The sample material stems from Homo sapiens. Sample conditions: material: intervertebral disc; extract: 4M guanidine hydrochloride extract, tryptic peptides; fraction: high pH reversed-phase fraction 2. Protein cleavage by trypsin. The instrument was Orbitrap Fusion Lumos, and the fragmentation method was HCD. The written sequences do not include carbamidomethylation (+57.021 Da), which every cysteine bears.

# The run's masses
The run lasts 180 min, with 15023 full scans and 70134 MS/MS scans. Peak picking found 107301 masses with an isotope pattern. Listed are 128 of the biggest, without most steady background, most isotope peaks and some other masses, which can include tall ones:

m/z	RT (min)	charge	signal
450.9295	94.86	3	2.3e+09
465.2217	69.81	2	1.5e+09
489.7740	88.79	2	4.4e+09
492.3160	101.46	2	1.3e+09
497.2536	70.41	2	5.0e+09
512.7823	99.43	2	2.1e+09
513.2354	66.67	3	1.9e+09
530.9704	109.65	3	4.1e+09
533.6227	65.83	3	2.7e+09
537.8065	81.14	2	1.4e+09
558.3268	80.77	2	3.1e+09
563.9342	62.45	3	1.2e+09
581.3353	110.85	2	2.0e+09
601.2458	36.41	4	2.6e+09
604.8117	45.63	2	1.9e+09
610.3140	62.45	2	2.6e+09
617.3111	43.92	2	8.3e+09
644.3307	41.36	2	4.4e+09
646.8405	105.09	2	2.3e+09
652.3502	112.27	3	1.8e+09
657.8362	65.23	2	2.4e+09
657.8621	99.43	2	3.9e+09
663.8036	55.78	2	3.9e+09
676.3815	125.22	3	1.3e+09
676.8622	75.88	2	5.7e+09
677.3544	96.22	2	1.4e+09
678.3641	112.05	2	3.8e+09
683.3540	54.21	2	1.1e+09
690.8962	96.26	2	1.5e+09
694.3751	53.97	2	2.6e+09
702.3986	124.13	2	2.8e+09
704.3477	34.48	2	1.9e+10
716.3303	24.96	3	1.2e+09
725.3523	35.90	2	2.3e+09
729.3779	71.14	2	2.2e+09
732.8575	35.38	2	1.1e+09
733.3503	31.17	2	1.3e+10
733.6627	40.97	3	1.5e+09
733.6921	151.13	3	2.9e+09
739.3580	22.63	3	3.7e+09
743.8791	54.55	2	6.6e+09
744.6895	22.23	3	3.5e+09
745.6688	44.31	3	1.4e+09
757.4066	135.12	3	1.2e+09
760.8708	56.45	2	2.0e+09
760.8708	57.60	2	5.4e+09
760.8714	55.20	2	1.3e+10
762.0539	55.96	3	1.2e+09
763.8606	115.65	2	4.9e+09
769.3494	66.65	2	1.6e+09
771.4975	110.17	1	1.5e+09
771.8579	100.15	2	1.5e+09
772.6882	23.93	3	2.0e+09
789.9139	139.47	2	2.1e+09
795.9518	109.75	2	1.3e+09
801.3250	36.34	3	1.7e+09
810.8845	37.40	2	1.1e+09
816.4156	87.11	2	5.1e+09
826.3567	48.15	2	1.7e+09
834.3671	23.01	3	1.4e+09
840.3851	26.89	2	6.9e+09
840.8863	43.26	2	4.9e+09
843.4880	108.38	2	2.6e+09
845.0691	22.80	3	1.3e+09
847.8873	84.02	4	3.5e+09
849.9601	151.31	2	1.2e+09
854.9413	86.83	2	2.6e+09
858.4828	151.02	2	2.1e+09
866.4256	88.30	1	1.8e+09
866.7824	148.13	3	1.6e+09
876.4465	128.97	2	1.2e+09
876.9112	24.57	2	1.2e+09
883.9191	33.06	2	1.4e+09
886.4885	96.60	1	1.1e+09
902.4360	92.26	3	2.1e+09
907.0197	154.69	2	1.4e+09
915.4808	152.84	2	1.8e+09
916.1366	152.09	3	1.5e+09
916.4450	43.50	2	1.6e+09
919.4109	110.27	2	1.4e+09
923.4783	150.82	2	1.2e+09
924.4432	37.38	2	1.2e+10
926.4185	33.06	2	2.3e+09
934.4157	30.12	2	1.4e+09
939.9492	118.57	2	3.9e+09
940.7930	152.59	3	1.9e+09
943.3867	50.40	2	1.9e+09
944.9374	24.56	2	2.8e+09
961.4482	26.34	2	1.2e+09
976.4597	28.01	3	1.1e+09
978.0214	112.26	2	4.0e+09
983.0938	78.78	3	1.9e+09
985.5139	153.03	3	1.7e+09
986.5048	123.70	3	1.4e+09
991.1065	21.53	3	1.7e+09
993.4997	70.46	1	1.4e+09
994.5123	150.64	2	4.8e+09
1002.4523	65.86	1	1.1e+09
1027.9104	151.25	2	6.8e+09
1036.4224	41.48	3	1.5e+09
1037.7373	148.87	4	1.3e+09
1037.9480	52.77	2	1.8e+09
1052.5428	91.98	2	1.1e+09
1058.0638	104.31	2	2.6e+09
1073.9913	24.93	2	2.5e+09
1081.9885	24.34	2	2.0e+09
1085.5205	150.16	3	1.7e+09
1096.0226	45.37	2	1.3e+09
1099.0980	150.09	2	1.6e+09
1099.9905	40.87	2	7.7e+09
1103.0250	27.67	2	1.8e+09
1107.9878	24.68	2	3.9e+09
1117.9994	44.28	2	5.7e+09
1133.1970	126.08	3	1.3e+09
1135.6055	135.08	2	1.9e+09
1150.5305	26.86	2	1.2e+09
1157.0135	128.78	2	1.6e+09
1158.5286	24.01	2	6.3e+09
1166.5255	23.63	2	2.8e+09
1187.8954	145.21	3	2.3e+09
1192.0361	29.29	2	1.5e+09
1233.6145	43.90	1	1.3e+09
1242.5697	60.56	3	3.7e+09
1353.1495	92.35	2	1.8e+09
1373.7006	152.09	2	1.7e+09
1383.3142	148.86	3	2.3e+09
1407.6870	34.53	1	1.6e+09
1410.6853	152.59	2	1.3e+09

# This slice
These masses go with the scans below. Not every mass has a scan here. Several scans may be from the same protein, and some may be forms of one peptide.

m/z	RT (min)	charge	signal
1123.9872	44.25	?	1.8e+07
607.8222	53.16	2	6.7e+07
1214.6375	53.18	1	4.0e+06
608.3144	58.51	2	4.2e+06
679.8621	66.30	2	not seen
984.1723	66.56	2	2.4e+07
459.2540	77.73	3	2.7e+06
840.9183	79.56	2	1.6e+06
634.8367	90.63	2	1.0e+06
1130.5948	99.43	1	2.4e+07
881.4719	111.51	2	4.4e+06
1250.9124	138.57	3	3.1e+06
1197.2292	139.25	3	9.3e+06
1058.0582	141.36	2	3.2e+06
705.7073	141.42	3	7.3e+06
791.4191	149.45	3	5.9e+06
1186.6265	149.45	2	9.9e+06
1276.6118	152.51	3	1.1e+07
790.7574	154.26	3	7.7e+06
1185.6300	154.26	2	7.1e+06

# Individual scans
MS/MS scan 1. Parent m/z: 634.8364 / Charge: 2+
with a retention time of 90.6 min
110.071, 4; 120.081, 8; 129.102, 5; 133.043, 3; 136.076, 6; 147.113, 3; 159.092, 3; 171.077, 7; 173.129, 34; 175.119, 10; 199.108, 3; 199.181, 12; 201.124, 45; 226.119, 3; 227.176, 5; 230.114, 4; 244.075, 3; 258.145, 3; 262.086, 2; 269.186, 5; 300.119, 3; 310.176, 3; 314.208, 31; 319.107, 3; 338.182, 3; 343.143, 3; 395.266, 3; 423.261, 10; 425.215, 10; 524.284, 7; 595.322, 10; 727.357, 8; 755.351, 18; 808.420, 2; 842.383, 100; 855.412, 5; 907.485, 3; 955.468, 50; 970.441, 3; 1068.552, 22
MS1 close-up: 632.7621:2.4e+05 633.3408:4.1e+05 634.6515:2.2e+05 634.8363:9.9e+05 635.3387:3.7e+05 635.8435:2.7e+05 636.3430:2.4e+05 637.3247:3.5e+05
Top candidate: SLLISCAVSYR
Probability: 99%
Matched peaks: 133.04 = imm C(cam); 136.08 = imm Y; 173.13 = a2; 175.12 = y1; 199.18 = internal LL-CO; 201.12 = b2; 227.18 = internal LL; 258.15 = internal AVS; 314.21 = b3; 319.11 = internal SCA; 338.18 = y2; 425.22 = y3; 524.28 = y4; 595.32 = y5; 755.35 = y6; 842.38 = y7; 955.47 = y8; 1068.55 = y9

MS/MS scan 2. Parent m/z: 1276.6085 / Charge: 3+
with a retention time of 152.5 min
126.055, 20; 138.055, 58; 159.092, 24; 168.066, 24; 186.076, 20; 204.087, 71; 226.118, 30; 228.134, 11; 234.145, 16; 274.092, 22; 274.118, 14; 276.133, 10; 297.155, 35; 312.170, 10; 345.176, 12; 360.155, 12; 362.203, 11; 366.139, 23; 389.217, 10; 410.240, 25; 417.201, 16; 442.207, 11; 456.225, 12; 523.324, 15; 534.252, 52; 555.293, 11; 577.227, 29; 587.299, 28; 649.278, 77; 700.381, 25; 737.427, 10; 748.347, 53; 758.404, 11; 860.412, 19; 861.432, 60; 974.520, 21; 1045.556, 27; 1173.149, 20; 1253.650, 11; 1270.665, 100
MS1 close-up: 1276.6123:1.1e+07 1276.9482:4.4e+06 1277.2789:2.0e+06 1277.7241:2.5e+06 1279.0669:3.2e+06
Top candidate: LSWSVAQGPFDSFVVQYEDTN[+0.9840]GQPQALLVDGDQSK via the M+1 peak
Probability: 85%
Matched peaks: 159.09 = imm W; 226.12 = internal QP; 228.13 = internal VQ; 234.15 = y2; 274.12 = internal SW; 297.16 = internal PQA; 345.18 = y3-NH3; 360.16 = internal PFD; 362.20 = y3; 410.24 = internal PQAL; 456.23 = b4-H2O; 523.32 = internal PQALL; 534.25 = y5; 555.29 = b5-H2O; 649.28 = y6; 748.35 = y7; 861.43 = y8; 974.52 = y9; 1045.56 = y10; 1270.67 = y12

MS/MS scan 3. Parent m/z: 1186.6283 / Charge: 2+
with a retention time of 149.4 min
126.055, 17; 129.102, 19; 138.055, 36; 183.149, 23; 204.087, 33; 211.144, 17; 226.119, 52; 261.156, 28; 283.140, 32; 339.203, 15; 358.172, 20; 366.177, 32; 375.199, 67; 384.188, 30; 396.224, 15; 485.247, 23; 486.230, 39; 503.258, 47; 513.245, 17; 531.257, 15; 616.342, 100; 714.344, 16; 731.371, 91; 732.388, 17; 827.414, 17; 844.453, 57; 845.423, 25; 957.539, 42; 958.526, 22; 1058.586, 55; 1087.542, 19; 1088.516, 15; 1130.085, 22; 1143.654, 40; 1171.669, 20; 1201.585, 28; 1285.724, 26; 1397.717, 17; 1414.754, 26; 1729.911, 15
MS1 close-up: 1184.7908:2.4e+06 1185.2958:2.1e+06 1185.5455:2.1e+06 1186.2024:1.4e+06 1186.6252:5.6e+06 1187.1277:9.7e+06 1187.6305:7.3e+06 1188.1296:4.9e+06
Top candidate: IPQGTFSNLENLTLLDLQNNK
Probability: 99%
Matched peaks: 129.10 = y1-H2O; 183.15 = a2; 211.14 = b2; 226.12 = internal PQ; 261.16 = y2; 283.14 = internal PQG; 339.20 = b3; 358.17 = y3-NH3; 375.20 = y3; 384.19 = internal PQGT; 396.22 = b4; 485.25 = y4-H2O; 486.23 = y4-NH3; 503.26 = y4; 531.26 = internal PQGTF; 616.34 = y5; 714.34 = b7-NH3; 731.37 = b7; 844.45 = y7; 845.42 = b8; 957.54 = y8; 1058.59 = y9; 1087.54 = b10; 1130.09 = y20^2; 1171.67 = y10; 1201.59 = b11; 1397.72 = b13-H2O; 1414.75 = y12

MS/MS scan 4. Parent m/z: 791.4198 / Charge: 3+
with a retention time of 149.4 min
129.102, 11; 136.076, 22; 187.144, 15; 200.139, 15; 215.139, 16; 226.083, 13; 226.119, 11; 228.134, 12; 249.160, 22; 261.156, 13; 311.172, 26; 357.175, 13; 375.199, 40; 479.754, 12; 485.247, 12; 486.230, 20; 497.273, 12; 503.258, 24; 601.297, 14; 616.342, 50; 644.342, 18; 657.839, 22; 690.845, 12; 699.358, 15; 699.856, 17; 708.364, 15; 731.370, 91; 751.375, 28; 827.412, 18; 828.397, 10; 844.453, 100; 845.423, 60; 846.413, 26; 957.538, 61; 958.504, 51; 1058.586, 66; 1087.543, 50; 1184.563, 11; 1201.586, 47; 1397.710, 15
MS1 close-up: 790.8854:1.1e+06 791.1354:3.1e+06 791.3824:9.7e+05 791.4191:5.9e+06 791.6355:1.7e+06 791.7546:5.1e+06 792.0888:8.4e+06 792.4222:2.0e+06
Same neutral mass as scan 3, in a different charge state and at about the same time. Shared peaks include scan 3's b11, y2, y3, y4, y5, y7, y8 and y9.
Top candidate: IPQGTFSNLENLTLLDLQNNK
Probability: 80%
Alternative assignments: PIQGTFSNLENLTLLDLQNNK (15%)
The order of two neighbouring residues is in doubt.
Matched peaks, assuming the first: 129.10 = y1-H2O; 187.14 = internal LT-CO; 200.14 = internal NL-CO; 215.14 = internal LT; 226.12 = internal PQ; 228.13 = internal NL; 261.16 = y2; 357.18 = internal NLE; 375.20 = y3; 485.25 = y4-H2O; 486.23 = y4-NH3; 497.27 = b5; 503.26 = y4; 616.34 = y5; 644.34 = b6; 731.37 = b7; 827.41 = b8-H2O; 828.40 = b8-NH3; 844.45 = y7; 845.42 = b8; 957.54 = y8; 958.50 = b9; 1058.59 = y9; 1087.54 = b10; 1184.56 = b11-NH3; 1201.59 = b11; 1397.71 = b13-H2O

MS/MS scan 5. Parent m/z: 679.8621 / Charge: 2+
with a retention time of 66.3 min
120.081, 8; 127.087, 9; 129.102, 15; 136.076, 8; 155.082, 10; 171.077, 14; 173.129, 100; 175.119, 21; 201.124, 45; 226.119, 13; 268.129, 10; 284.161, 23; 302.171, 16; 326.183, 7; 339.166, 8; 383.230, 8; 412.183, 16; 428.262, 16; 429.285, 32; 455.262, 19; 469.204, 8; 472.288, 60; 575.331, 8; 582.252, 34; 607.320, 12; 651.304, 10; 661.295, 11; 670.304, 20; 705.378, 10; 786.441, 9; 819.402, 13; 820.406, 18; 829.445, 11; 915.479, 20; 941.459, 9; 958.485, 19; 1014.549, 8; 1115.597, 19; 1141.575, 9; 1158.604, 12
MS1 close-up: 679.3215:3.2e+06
Top candidate: TVTVEDLEPGK[+43.0058]K
Probability: 40%
Matched peaks: 127.09 = internal PG-CO; 129.10 = y1-H2O; 155.08 = internal PG; 173.13 = a2; 201.12 = b2; 284.16 = b3-H2O; 302.17 = b3; 326.18 = internal PGK[+43.0058]; 383.23 = b4-H2O; 455.26 = y4-NH3; 472.29 = y4; 829.45 = y7; 941.46 = y8-NH3; 958.49 = y8; 1141.58 = y10-NH3; 1158.60 = y10

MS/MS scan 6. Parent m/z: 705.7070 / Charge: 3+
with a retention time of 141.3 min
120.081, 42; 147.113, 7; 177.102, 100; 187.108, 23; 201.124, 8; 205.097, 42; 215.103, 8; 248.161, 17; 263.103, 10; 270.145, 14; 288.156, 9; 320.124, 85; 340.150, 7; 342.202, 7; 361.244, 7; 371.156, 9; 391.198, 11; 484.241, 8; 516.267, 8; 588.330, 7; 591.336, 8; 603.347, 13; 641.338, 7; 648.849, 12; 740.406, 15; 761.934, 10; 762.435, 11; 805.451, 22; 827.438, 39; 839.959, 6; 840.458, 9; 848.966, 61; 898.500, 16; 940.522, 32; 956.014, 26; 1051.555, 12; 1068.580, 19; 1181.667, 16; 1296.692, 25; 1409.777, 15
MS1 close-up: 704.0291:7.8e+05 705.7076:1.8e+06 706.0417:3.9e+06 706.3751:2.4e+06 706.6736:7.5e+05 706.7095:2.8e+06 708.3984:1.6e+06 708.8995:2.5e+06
Top candidate: GFDVSSILDLQLSHNQLTK
Probability: 99%
Matched peaks: 120.08 = imm F; 147.11 = y1; 177.10 = a2; 187.11 = internal VS; 201.12 = internal SI; 205.10 = b2; 215.10 = internal DV; 248.16 = y2; 263.10 = internal FD; 270.15 = internal SSI-H2O; 288.16 = internal SSI; 320.12 = b3; 342.20 = internal ILD; 361.24 = y3; 591.34 = y10^2; 603.35 = y5; 648.85 = y11^2; 740.41 = y6; 761.93 = y13^2; 762.44 = y13^2 13C; 805.45 = y14^2; 827.44 = y7; 839.96 = y15-H2O^2; 840.46 = y15-NH3^2; 848.97 = y15^2; 898.50 = y16^2; 940.52 = y8; 956.01 = y17^2; 1051.56 = y9-NH3; 1068.58 = y9; 1181.67 = y10; 1296.69 = y11; 1409.78 = y12

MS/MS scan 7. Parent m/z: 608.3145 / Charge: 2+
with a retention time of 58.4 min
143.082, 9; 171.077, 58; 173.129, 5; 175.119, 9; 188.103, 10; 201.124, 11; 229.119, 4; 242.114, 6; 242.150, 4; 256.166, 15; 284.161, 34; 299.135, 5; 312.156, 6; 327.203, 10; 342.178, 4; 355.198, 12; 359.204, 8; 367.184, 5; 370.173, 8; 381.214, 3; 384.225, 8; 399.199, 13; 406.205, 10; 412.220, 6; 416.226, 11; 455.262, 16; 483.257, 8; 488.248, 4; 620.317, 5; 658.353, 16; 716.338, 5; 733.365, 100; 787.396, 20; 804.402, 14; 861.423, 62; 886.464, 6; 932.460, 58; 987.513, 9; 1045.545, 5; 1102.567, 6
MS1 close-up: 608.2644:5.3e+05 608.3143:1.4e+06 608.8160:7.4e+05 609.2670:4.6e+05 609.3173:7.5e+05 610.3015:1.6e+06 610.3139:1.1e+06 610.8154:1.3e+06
Top candidate: EVTVQ[+0.9840]GLEPSR
Probability: 99%
Matched peaks: 175.12 = y1; 201.12 = a2; 229.12 = b2; 312.16 = b3-H2O; 342.18 = y3-NH3; 359.20 = y3; 488.25 = y4; 658.35 = y6; 787.40 = y7; 886.46 = y8; 987.51 = y9

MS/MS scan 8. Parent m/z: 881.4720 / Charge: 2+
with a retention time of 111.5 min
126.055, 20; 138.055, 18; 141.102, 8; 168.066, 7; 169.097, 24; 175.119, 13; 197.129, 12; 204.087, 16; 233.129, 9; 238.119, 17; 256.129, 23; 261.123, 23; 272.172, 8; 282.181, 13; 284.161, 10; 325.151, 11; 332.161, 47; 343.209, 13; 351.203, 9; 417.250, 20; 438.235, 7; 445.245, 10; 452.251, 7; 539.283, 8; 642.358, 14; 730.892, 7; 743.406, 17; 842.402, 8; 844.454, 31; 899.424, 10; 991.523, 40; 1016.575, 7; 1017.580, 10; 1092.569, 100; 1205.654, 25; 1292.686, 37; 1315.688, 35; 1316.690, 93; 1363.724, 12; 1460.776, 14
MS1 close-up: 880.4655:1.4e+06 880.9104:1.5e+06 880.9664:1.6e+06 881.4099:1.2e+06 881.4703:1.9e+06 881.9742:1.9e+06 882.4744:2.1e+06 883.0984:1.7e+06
Top candidate: LTSPASITFTTGLEAPR
Probability: 99%
Matched peaks: 141.10 = internal PA-CO; 169.10 = internal PA; 175.12 = y1; 197.13 = b2-H2O; 238.12 = internal SPA-H2O; 256.13 = internal SPA; 272.17 = y2; 284.16 = b3-H2O; 343.21 = y3; 452.25 = b5-H2O; 539.28 = b6-H2O; 642.36 = y6; 730.89 = y14^2; 743.41 = y7; 844.45 = y8; 991.52 = y9; 1092.57 = y10; 1205.65 = y11; 1292.69 = y12; 1363.72 = y13; 1460.78 = y14

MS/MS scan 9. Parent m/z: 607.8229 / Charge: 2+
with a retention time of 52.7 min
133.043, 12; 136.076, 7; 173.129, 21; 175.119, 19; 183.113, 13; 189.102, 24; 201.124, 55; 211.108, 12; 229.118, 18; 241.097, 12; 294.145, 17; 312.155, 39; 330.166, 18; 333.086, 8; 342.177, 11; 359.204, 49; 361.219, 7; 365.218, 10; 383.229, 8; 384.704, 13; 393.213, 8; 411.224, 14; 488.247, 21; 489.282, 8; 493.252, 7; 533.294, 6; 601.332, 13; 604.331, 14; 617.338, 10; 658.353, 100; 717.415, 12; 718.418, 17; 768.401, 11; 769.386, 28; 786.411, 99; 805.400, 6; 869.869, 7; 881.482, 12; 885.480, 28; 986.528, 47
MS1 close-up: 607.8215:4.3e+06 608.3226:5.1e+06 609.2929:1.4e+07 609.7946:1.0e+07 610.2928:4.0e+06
Compared with scan 7, the neutral mass is about 0.98 Da lighter. The peaks in common include scan 7's b2, y1, y3, y4 and y6. Moved by the same mass: scan 7's y7 to 786.41, y8 to 885.48, y9 to 986.53.
Top candidate: EVTVQGLEPSR
Probability: 99%
Matched peaks: 175.12 = y1; 201.12 = a2; 211.11 = b2-H2O; 229.12 = b2; 312.16 = b3-H2O; 330.17 = b3; 342.18 = y3-NH3; 359.20 = y3; 384.70 = y7-H2O^2; 411.22 = b4-H2O; 488.25 = y4; 601.33 = y5; 658.35 = y6; 768.40 = y7-H2O; 769.39 = y7-NH3; 786.41 = y7; 885.48 = y8; 986.53 = y9

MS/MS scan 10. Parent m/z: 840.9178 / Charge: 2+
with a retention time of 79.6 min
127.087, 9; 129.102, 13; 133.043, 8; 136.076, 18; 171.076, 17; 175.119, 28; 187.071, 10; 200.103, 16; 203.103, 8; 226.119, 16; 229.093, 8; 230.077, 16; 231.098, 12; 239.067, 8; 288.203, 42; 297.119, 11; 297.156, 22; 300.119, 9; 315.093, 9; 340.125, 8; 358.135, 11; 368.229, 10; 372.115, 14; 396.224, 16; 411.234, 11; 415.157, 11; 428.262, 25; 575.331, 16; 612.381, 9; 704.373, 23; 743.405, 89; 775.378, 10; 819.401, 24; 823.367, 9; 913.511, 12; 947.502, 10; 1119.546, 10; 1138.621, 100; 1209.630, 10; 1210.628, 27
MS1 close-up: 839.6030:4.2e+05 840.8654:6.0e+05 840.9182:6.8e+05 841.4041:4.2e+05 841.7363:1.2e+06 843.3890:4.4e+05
Top candidate: [+43.0058]-DAQGQPQAVPVSGDLR
Probability: 75%
Matched peaks: 175.12 = y1; 200.10 = internal AQ; 226.12 = internal QP; 230.08 = b2; 288.20 = y2; 297.16 = internal PQA; 340.13 = b3-H2O; 358.14 = b3; 396.22 = internal PQAV; 415.16 = b4; 743.41 = y7; 913.51 = y9; 1138.62 = y11

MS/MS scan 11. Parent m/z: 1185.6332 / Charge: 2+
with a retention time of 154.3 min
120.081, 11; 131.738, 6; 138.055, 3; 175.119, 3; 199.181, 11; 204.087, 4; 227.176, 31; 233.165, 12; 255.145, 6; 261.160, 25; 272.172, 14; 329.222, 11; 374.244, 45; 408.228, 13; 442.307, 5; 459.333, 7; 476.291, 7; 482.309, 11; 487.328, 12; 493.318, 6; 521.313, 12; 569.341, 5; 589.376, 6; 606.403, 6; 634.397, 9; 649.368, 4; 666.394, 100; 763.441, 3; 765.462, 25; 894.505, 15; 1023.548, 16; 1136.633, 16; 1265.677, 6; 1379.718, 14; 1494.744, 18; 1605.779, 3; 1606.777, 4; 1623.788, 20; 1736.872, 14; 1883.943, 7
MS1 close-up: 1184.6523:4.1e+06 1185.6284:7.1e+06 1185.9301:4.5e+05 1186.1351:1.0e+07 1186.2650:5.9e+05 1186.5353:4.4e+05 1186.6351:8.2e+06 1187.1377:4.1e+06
Top candidate: LLFLFLEDNELEEVPSPLPR
Probability: 99%
Matched peaks: 120.08 = imm F; 175.12 = y1; 199.18 = a2; 227.18 = b2; 233.17 = internal LF-CO; 255.15 = y2-NH3; 261.16 = internal LF; 272.17 = y2; 374.24 = b3; 408.23 = internal FLF; 459.33 = a4; 482.31 = y4; 487.33 = b4; 521.31 = internal LFLF; 569.34 = y5; 606.40 = a5; 634.40 = b5; 649.37 = y6-NH3; 666.39 = y6; 765.46 = y7; 894.51 = y8; 1023.55 = y9; 1136.63 = y10; 1265.68 = y11; 1379.72 = y12; 1494.74 = y13; 1623.79 = y14; 1736.87 = y15; 1883.94 = y16

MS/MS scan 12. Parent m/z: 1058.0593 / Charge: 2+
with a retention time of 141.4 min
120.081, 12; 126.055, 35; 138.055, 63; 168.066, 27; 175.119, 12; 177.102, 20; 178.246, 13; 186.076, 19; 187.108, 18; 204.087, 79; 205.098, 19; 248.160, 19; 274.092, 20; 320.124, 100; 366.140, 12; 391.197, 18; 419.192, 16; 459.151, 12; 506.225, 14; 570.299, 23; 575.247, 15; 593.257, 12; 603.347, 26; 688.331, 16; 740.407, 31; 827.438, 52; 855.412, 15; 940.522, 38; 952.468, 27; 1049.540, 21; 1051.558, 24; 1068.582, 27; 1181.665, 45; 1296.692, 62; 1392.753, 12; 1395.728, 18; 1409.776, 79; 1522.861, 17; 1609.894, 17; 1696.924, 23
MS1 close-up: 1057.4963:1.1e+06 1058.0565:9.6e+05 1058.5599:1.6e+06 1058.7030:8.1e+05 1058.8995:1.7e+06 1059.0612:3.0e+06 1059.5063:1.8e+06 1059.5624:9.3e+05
The same neutral mass as scan 6, in a different charge state and at about the same time. Shared peaks include that scan's y5, y6, y7, y8, y9, y10, y11 and y12.
Top candidate: GFDVSSILDLQLSHNQLTK
Probability: 99%
Matched peaks: 120.08 = imm F; 177.10 = a2; 187.11 = internal VS; 205.10 = b2; 248.16 = y2; 320.12 = b3; 391.20 = a4; 419.19 = b4; 506.23 = b5; 575.25 = b6-H2O; 593.26 = b6; 603.35 = y5; 688.33 = b7-H2O; 740.41 = y6; 827.44 = y7; 940.52 = y8; 1049.54 = p-NH3^2; 1051.56 = y9-NH3; 1068.58 = y9; 1181.67 = y10; 1296.69 = y11; 1392.75 = y12-NH3; 1409.78 = y12; 1522.86 = y13; 1609.89 = y14; 1696.92 = y15

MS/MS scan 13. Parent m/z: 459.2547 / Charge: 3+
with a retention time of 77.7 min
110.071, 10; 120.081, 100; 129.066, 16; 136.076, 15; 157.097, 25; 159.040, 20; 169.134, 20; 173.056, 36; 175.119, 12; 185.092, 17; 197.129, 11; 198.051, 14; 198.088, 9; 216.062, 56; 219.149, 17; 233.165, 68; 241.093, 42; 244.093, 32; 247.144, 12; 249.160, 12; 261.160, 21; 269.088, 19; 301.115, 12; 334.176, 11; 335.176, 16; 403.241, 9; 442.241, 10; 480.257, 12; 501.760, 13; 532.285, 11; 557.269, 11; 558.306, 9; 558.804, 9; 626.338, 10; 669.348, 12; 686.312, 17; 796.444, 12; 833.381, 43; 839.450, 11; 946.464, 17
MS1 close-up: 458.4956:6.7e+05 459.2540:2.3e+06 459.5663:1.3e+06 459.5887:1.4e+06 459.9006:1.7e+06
Top candidate: FLLYGLHEGK[+43.0058]R
Probability: 90%
Matched peaks: 110.07 = imm H; 120.08 = imm F; 136.08 = imm Y; 175.12 = y1; 233.17 = a2; 261.16 = b2; 334.18 = internal LYG; 335.18 = y5^2; 403.24 = y3; 501.76 = y8^2; 532.29 = y4; 558.31 = y9^2; 558.80 = y9^2 13C; 669.35 = y5; 839.45 = y7

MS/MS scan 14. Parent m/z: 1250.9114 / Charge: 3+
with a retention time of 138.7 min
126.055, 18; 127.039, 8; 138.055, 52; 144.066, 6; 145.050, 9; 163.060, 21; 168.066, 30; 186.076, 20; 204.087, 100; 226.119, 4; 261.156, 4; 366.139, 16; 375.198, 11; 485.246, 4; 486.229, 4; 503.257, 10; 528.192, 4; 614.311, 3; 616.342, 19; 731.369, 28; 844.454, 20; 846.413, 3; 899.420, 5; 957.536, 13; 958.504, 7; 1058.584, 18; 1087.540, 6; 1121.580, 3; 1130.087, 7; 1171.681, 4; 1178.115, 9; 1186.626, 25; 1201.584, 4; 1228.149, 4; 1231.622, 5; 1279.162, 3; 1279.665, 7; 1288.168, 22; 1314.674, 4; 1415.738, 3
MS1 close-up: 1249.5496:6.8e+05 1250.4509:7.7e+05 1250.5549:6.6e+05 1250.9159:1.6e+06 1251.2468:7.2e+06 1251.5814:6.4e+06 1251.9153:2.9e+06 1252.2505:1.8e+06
Top candidate: IPQGTFSNLEN[+1378.4757]LTLLDLQNNK
Probability: 90%
Matched peaks: 138.06 = ox HexNAc fragment; 144.07 = ox HexNAc fragment; 168.07 = ox HexNAc-2H2O; 186.08 = ox HexNAc-H2O; 204.09 = ox HexNAc; 226.12 = internal PQ; 261.16 = y2; 366.14 = ox HexHexNAc; 375.20 = y3; 485.25 = y4-H2O; 486.23 = y4-NH3; 503.26 = y4; 528.19 = ox Hex2HexNAc; 616.34 = y5; 731.37 = b7; 844.45 = y7; 957.54 = y8; 958.50 = b9; 1058.58 = y9; 1087.54 = b10; 1121.58 = y20-NH3^2; 1130.09 = y20^2; 1171.68 = y10; 1186.63 = Y0^2; 1201.58 = b11; 1288.17 = Y1^2; 1314.67 = b12

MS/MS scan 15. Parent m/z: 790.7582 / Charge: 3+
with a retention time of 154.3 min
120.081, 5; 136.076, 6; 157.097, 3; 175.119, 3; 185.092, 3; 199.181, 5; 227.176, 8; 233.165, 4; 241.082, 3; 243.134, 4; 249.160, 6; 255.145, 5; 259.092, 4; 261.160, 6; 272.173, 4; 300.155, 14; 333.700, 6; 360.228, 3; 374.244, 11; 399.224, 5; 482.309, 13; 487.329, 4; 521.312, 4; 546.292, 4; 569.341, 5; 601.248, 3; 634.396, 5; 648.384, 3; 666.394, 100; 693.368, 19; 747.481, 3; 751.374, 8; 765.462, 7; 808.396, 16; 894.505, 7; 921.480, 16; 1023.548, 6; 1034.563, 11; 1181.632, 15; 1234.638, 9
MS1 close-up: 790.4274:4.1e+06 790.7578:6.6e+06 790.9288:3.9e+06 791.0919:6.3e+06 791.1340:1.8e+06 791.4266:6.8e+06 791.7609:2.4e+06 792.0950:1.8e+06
The same neutral mass as scan 11, at another charge and at about the same time. Shared peaks include scan 11's y1, y2, y4, y5, y6, y7, y8 and y9.
Top candidate: LLFLFLEDNELEEVPSPLPR
Probability: 99%
Matched peaks: 120.08 = imm F; 157.10 = internal PS-CO; 175.12 = y1; 185.09 = internal PS; 199.18 = a2; 227.18 = b2; 233.17 = internal LF-CO; 241.08 = internal EE-H2O; 243.13 = internal LE; 255.15 = y2-NH3; 259.09 = internal EE; 261.16 = internal LF; 272.17 = y2; 333.70 = y6^2; 374.24 = b3; 482.31 = y4; 487.33 = b4; 521.31 = internal LFLF; 569.34 = y5; 634.40 = b5; 648.38 = y6-H2O; 666.39 = y6; 747.48 = b6; 765.46 = y7; 894.51 = y8; 1023.55 = y9; 1234.64 = b10
Likely interfering peptide: ADIVFLLDGSINFR, 2+, precursor 790.43. Ions: 300.16 = b3; 399.22 = b4; 546.29 = b5; 693.37 = y6; 808.40 = y7; 921.48 = y8; 1034.56 = y9; 1181.63 = y10

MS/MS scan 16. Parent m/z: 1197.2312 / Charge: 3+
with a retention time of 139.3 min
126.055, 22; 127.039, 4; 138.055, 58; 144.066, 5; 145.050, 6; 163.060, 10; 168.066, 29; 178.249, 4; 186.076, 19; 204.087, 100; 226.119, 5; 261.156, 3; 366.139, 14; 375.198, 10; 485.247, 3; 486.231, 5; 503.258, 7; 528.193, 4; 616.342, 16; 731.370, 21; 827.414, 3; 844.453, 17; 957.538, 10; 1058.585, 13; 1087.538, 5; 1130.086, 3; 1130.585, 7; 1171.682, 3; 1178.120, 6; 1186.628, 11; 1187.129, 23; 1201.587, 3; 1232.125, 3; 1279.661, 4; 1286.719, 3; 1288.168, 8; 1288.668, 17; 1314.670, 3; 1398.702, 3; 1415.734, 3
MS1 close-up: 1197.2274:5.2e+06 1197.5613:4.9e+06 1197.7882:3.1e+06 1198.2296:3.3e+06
Top candidate: IPQGTFSNLEN[+1216.4229]LTLLDLQNNK via the M+1 peak
Probability: 90%
Matched peaks: 138.06 = ox HexNAc fragment; 144.07 = ox HexNAc fragment; 168.07 = ox HexNAc-2H2O; 186.08 = ox HexNAc-H2O; 204.09 = ox HexNAc; 226.12 = internal PQ; 261.16 = y2; 366.14 = ox HexHexNAc; 375.20 = y3; 485.25 = y4-H2O; 486.23 = y4-NH3; 503.26 = y4; 528.19 = ox Hex2HexNAc; 616.34 = y5; 731.37 = b7; 844.45 = y7; 957.54 = y8; 1058.59 = y9; 1087.54 = b10; 1130.09 = y20^2; 1130.59 = y20^2 13C; 1186.63 = Y0^2; 1187.13 = Y0^2 13C; 1201.59 = b11; 1288.17 = Y1^2; 1288.67 = Y1^2 13C; 1314.67 = b12; 1398.70 = b13-NH3

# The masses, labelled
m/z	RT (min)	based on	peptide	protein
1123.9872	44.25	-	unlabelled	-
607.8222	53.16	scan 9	EVTVQGLEPSR	TNXB
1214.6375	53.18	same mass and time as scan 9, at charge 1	EVTVQGLEPSR	TNXB
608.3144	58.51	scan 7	EVTVQ[+0.9840]GLEPSR	TNXB
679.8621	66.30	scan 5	TVTVEDLEPGK[+43.0058]K (only a guess)	TNXB, if the peptide is right
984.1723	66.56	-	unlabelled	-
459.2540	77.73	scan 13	FLLYGLHEGK[+43.0058]R	TNXB (or a close relative)
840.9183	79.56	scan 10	[+43.0058]-DAQGQPQAVPVSGDLR (uncertain)	TNXB, if the peptide is right
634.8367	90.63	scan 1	SLLISCAVSYR	TNXB
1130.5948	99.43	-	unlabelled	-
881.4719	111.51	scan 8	LTSPASITFTTGLEAPR	TNXB
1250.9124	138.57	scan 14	IPQGTFSNLEN[+1378.4757]LTLLDLQNNK	KERA
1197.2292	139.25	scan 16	IPQGTFSNLEN[+1216.4229]LTLLDLQNNK via the M+1 peak	KERA
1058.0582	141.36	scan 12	GFDVSSILDLQLSHNQLTK	KERA
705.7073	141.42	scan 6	GFDVSSILDLQLSHNQLTK	KERA
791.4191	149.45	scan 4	IPQGTFSNLENLTLLDLQNNK (uncertain)	KERA, if the peptide is right
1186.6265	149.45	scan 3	IPQGTFSNLENLTLLDLQNNK	KERA
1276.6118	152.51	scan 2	LSWSVAQGPFDSFVVQYEDTN[+0.9840]GQPQALLVDGDQSK via the M+1 peak	TNXB (or a close relative)
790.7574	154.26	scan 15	LLFLFLEDNELEEVPSPLPR	KERA
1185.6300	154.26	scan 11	LLFLFLEDNELEEVPSPLPR	KERA

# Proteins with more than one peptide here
- Scans 1, 2, 7, 8, 9 and 13: 5 peptides of Tenascin-X (TNXB, P22105). These scans cover residues 3407-3417, 3574-3608, 3622-3632, 3921-3937 and 4177-4187 of its 4244 residues. 2 of the peptides could also come from a close relative. Scans 5 and 10 may belong here too.
- Scans 3, 6, 11, 12, 14, 15 and 16: 3 peptides of Keratocan (KERA, O60938). These scans cover residues 123-142, 157-177 and 258-276 of its 352 residues. Scan 4 may belong here too.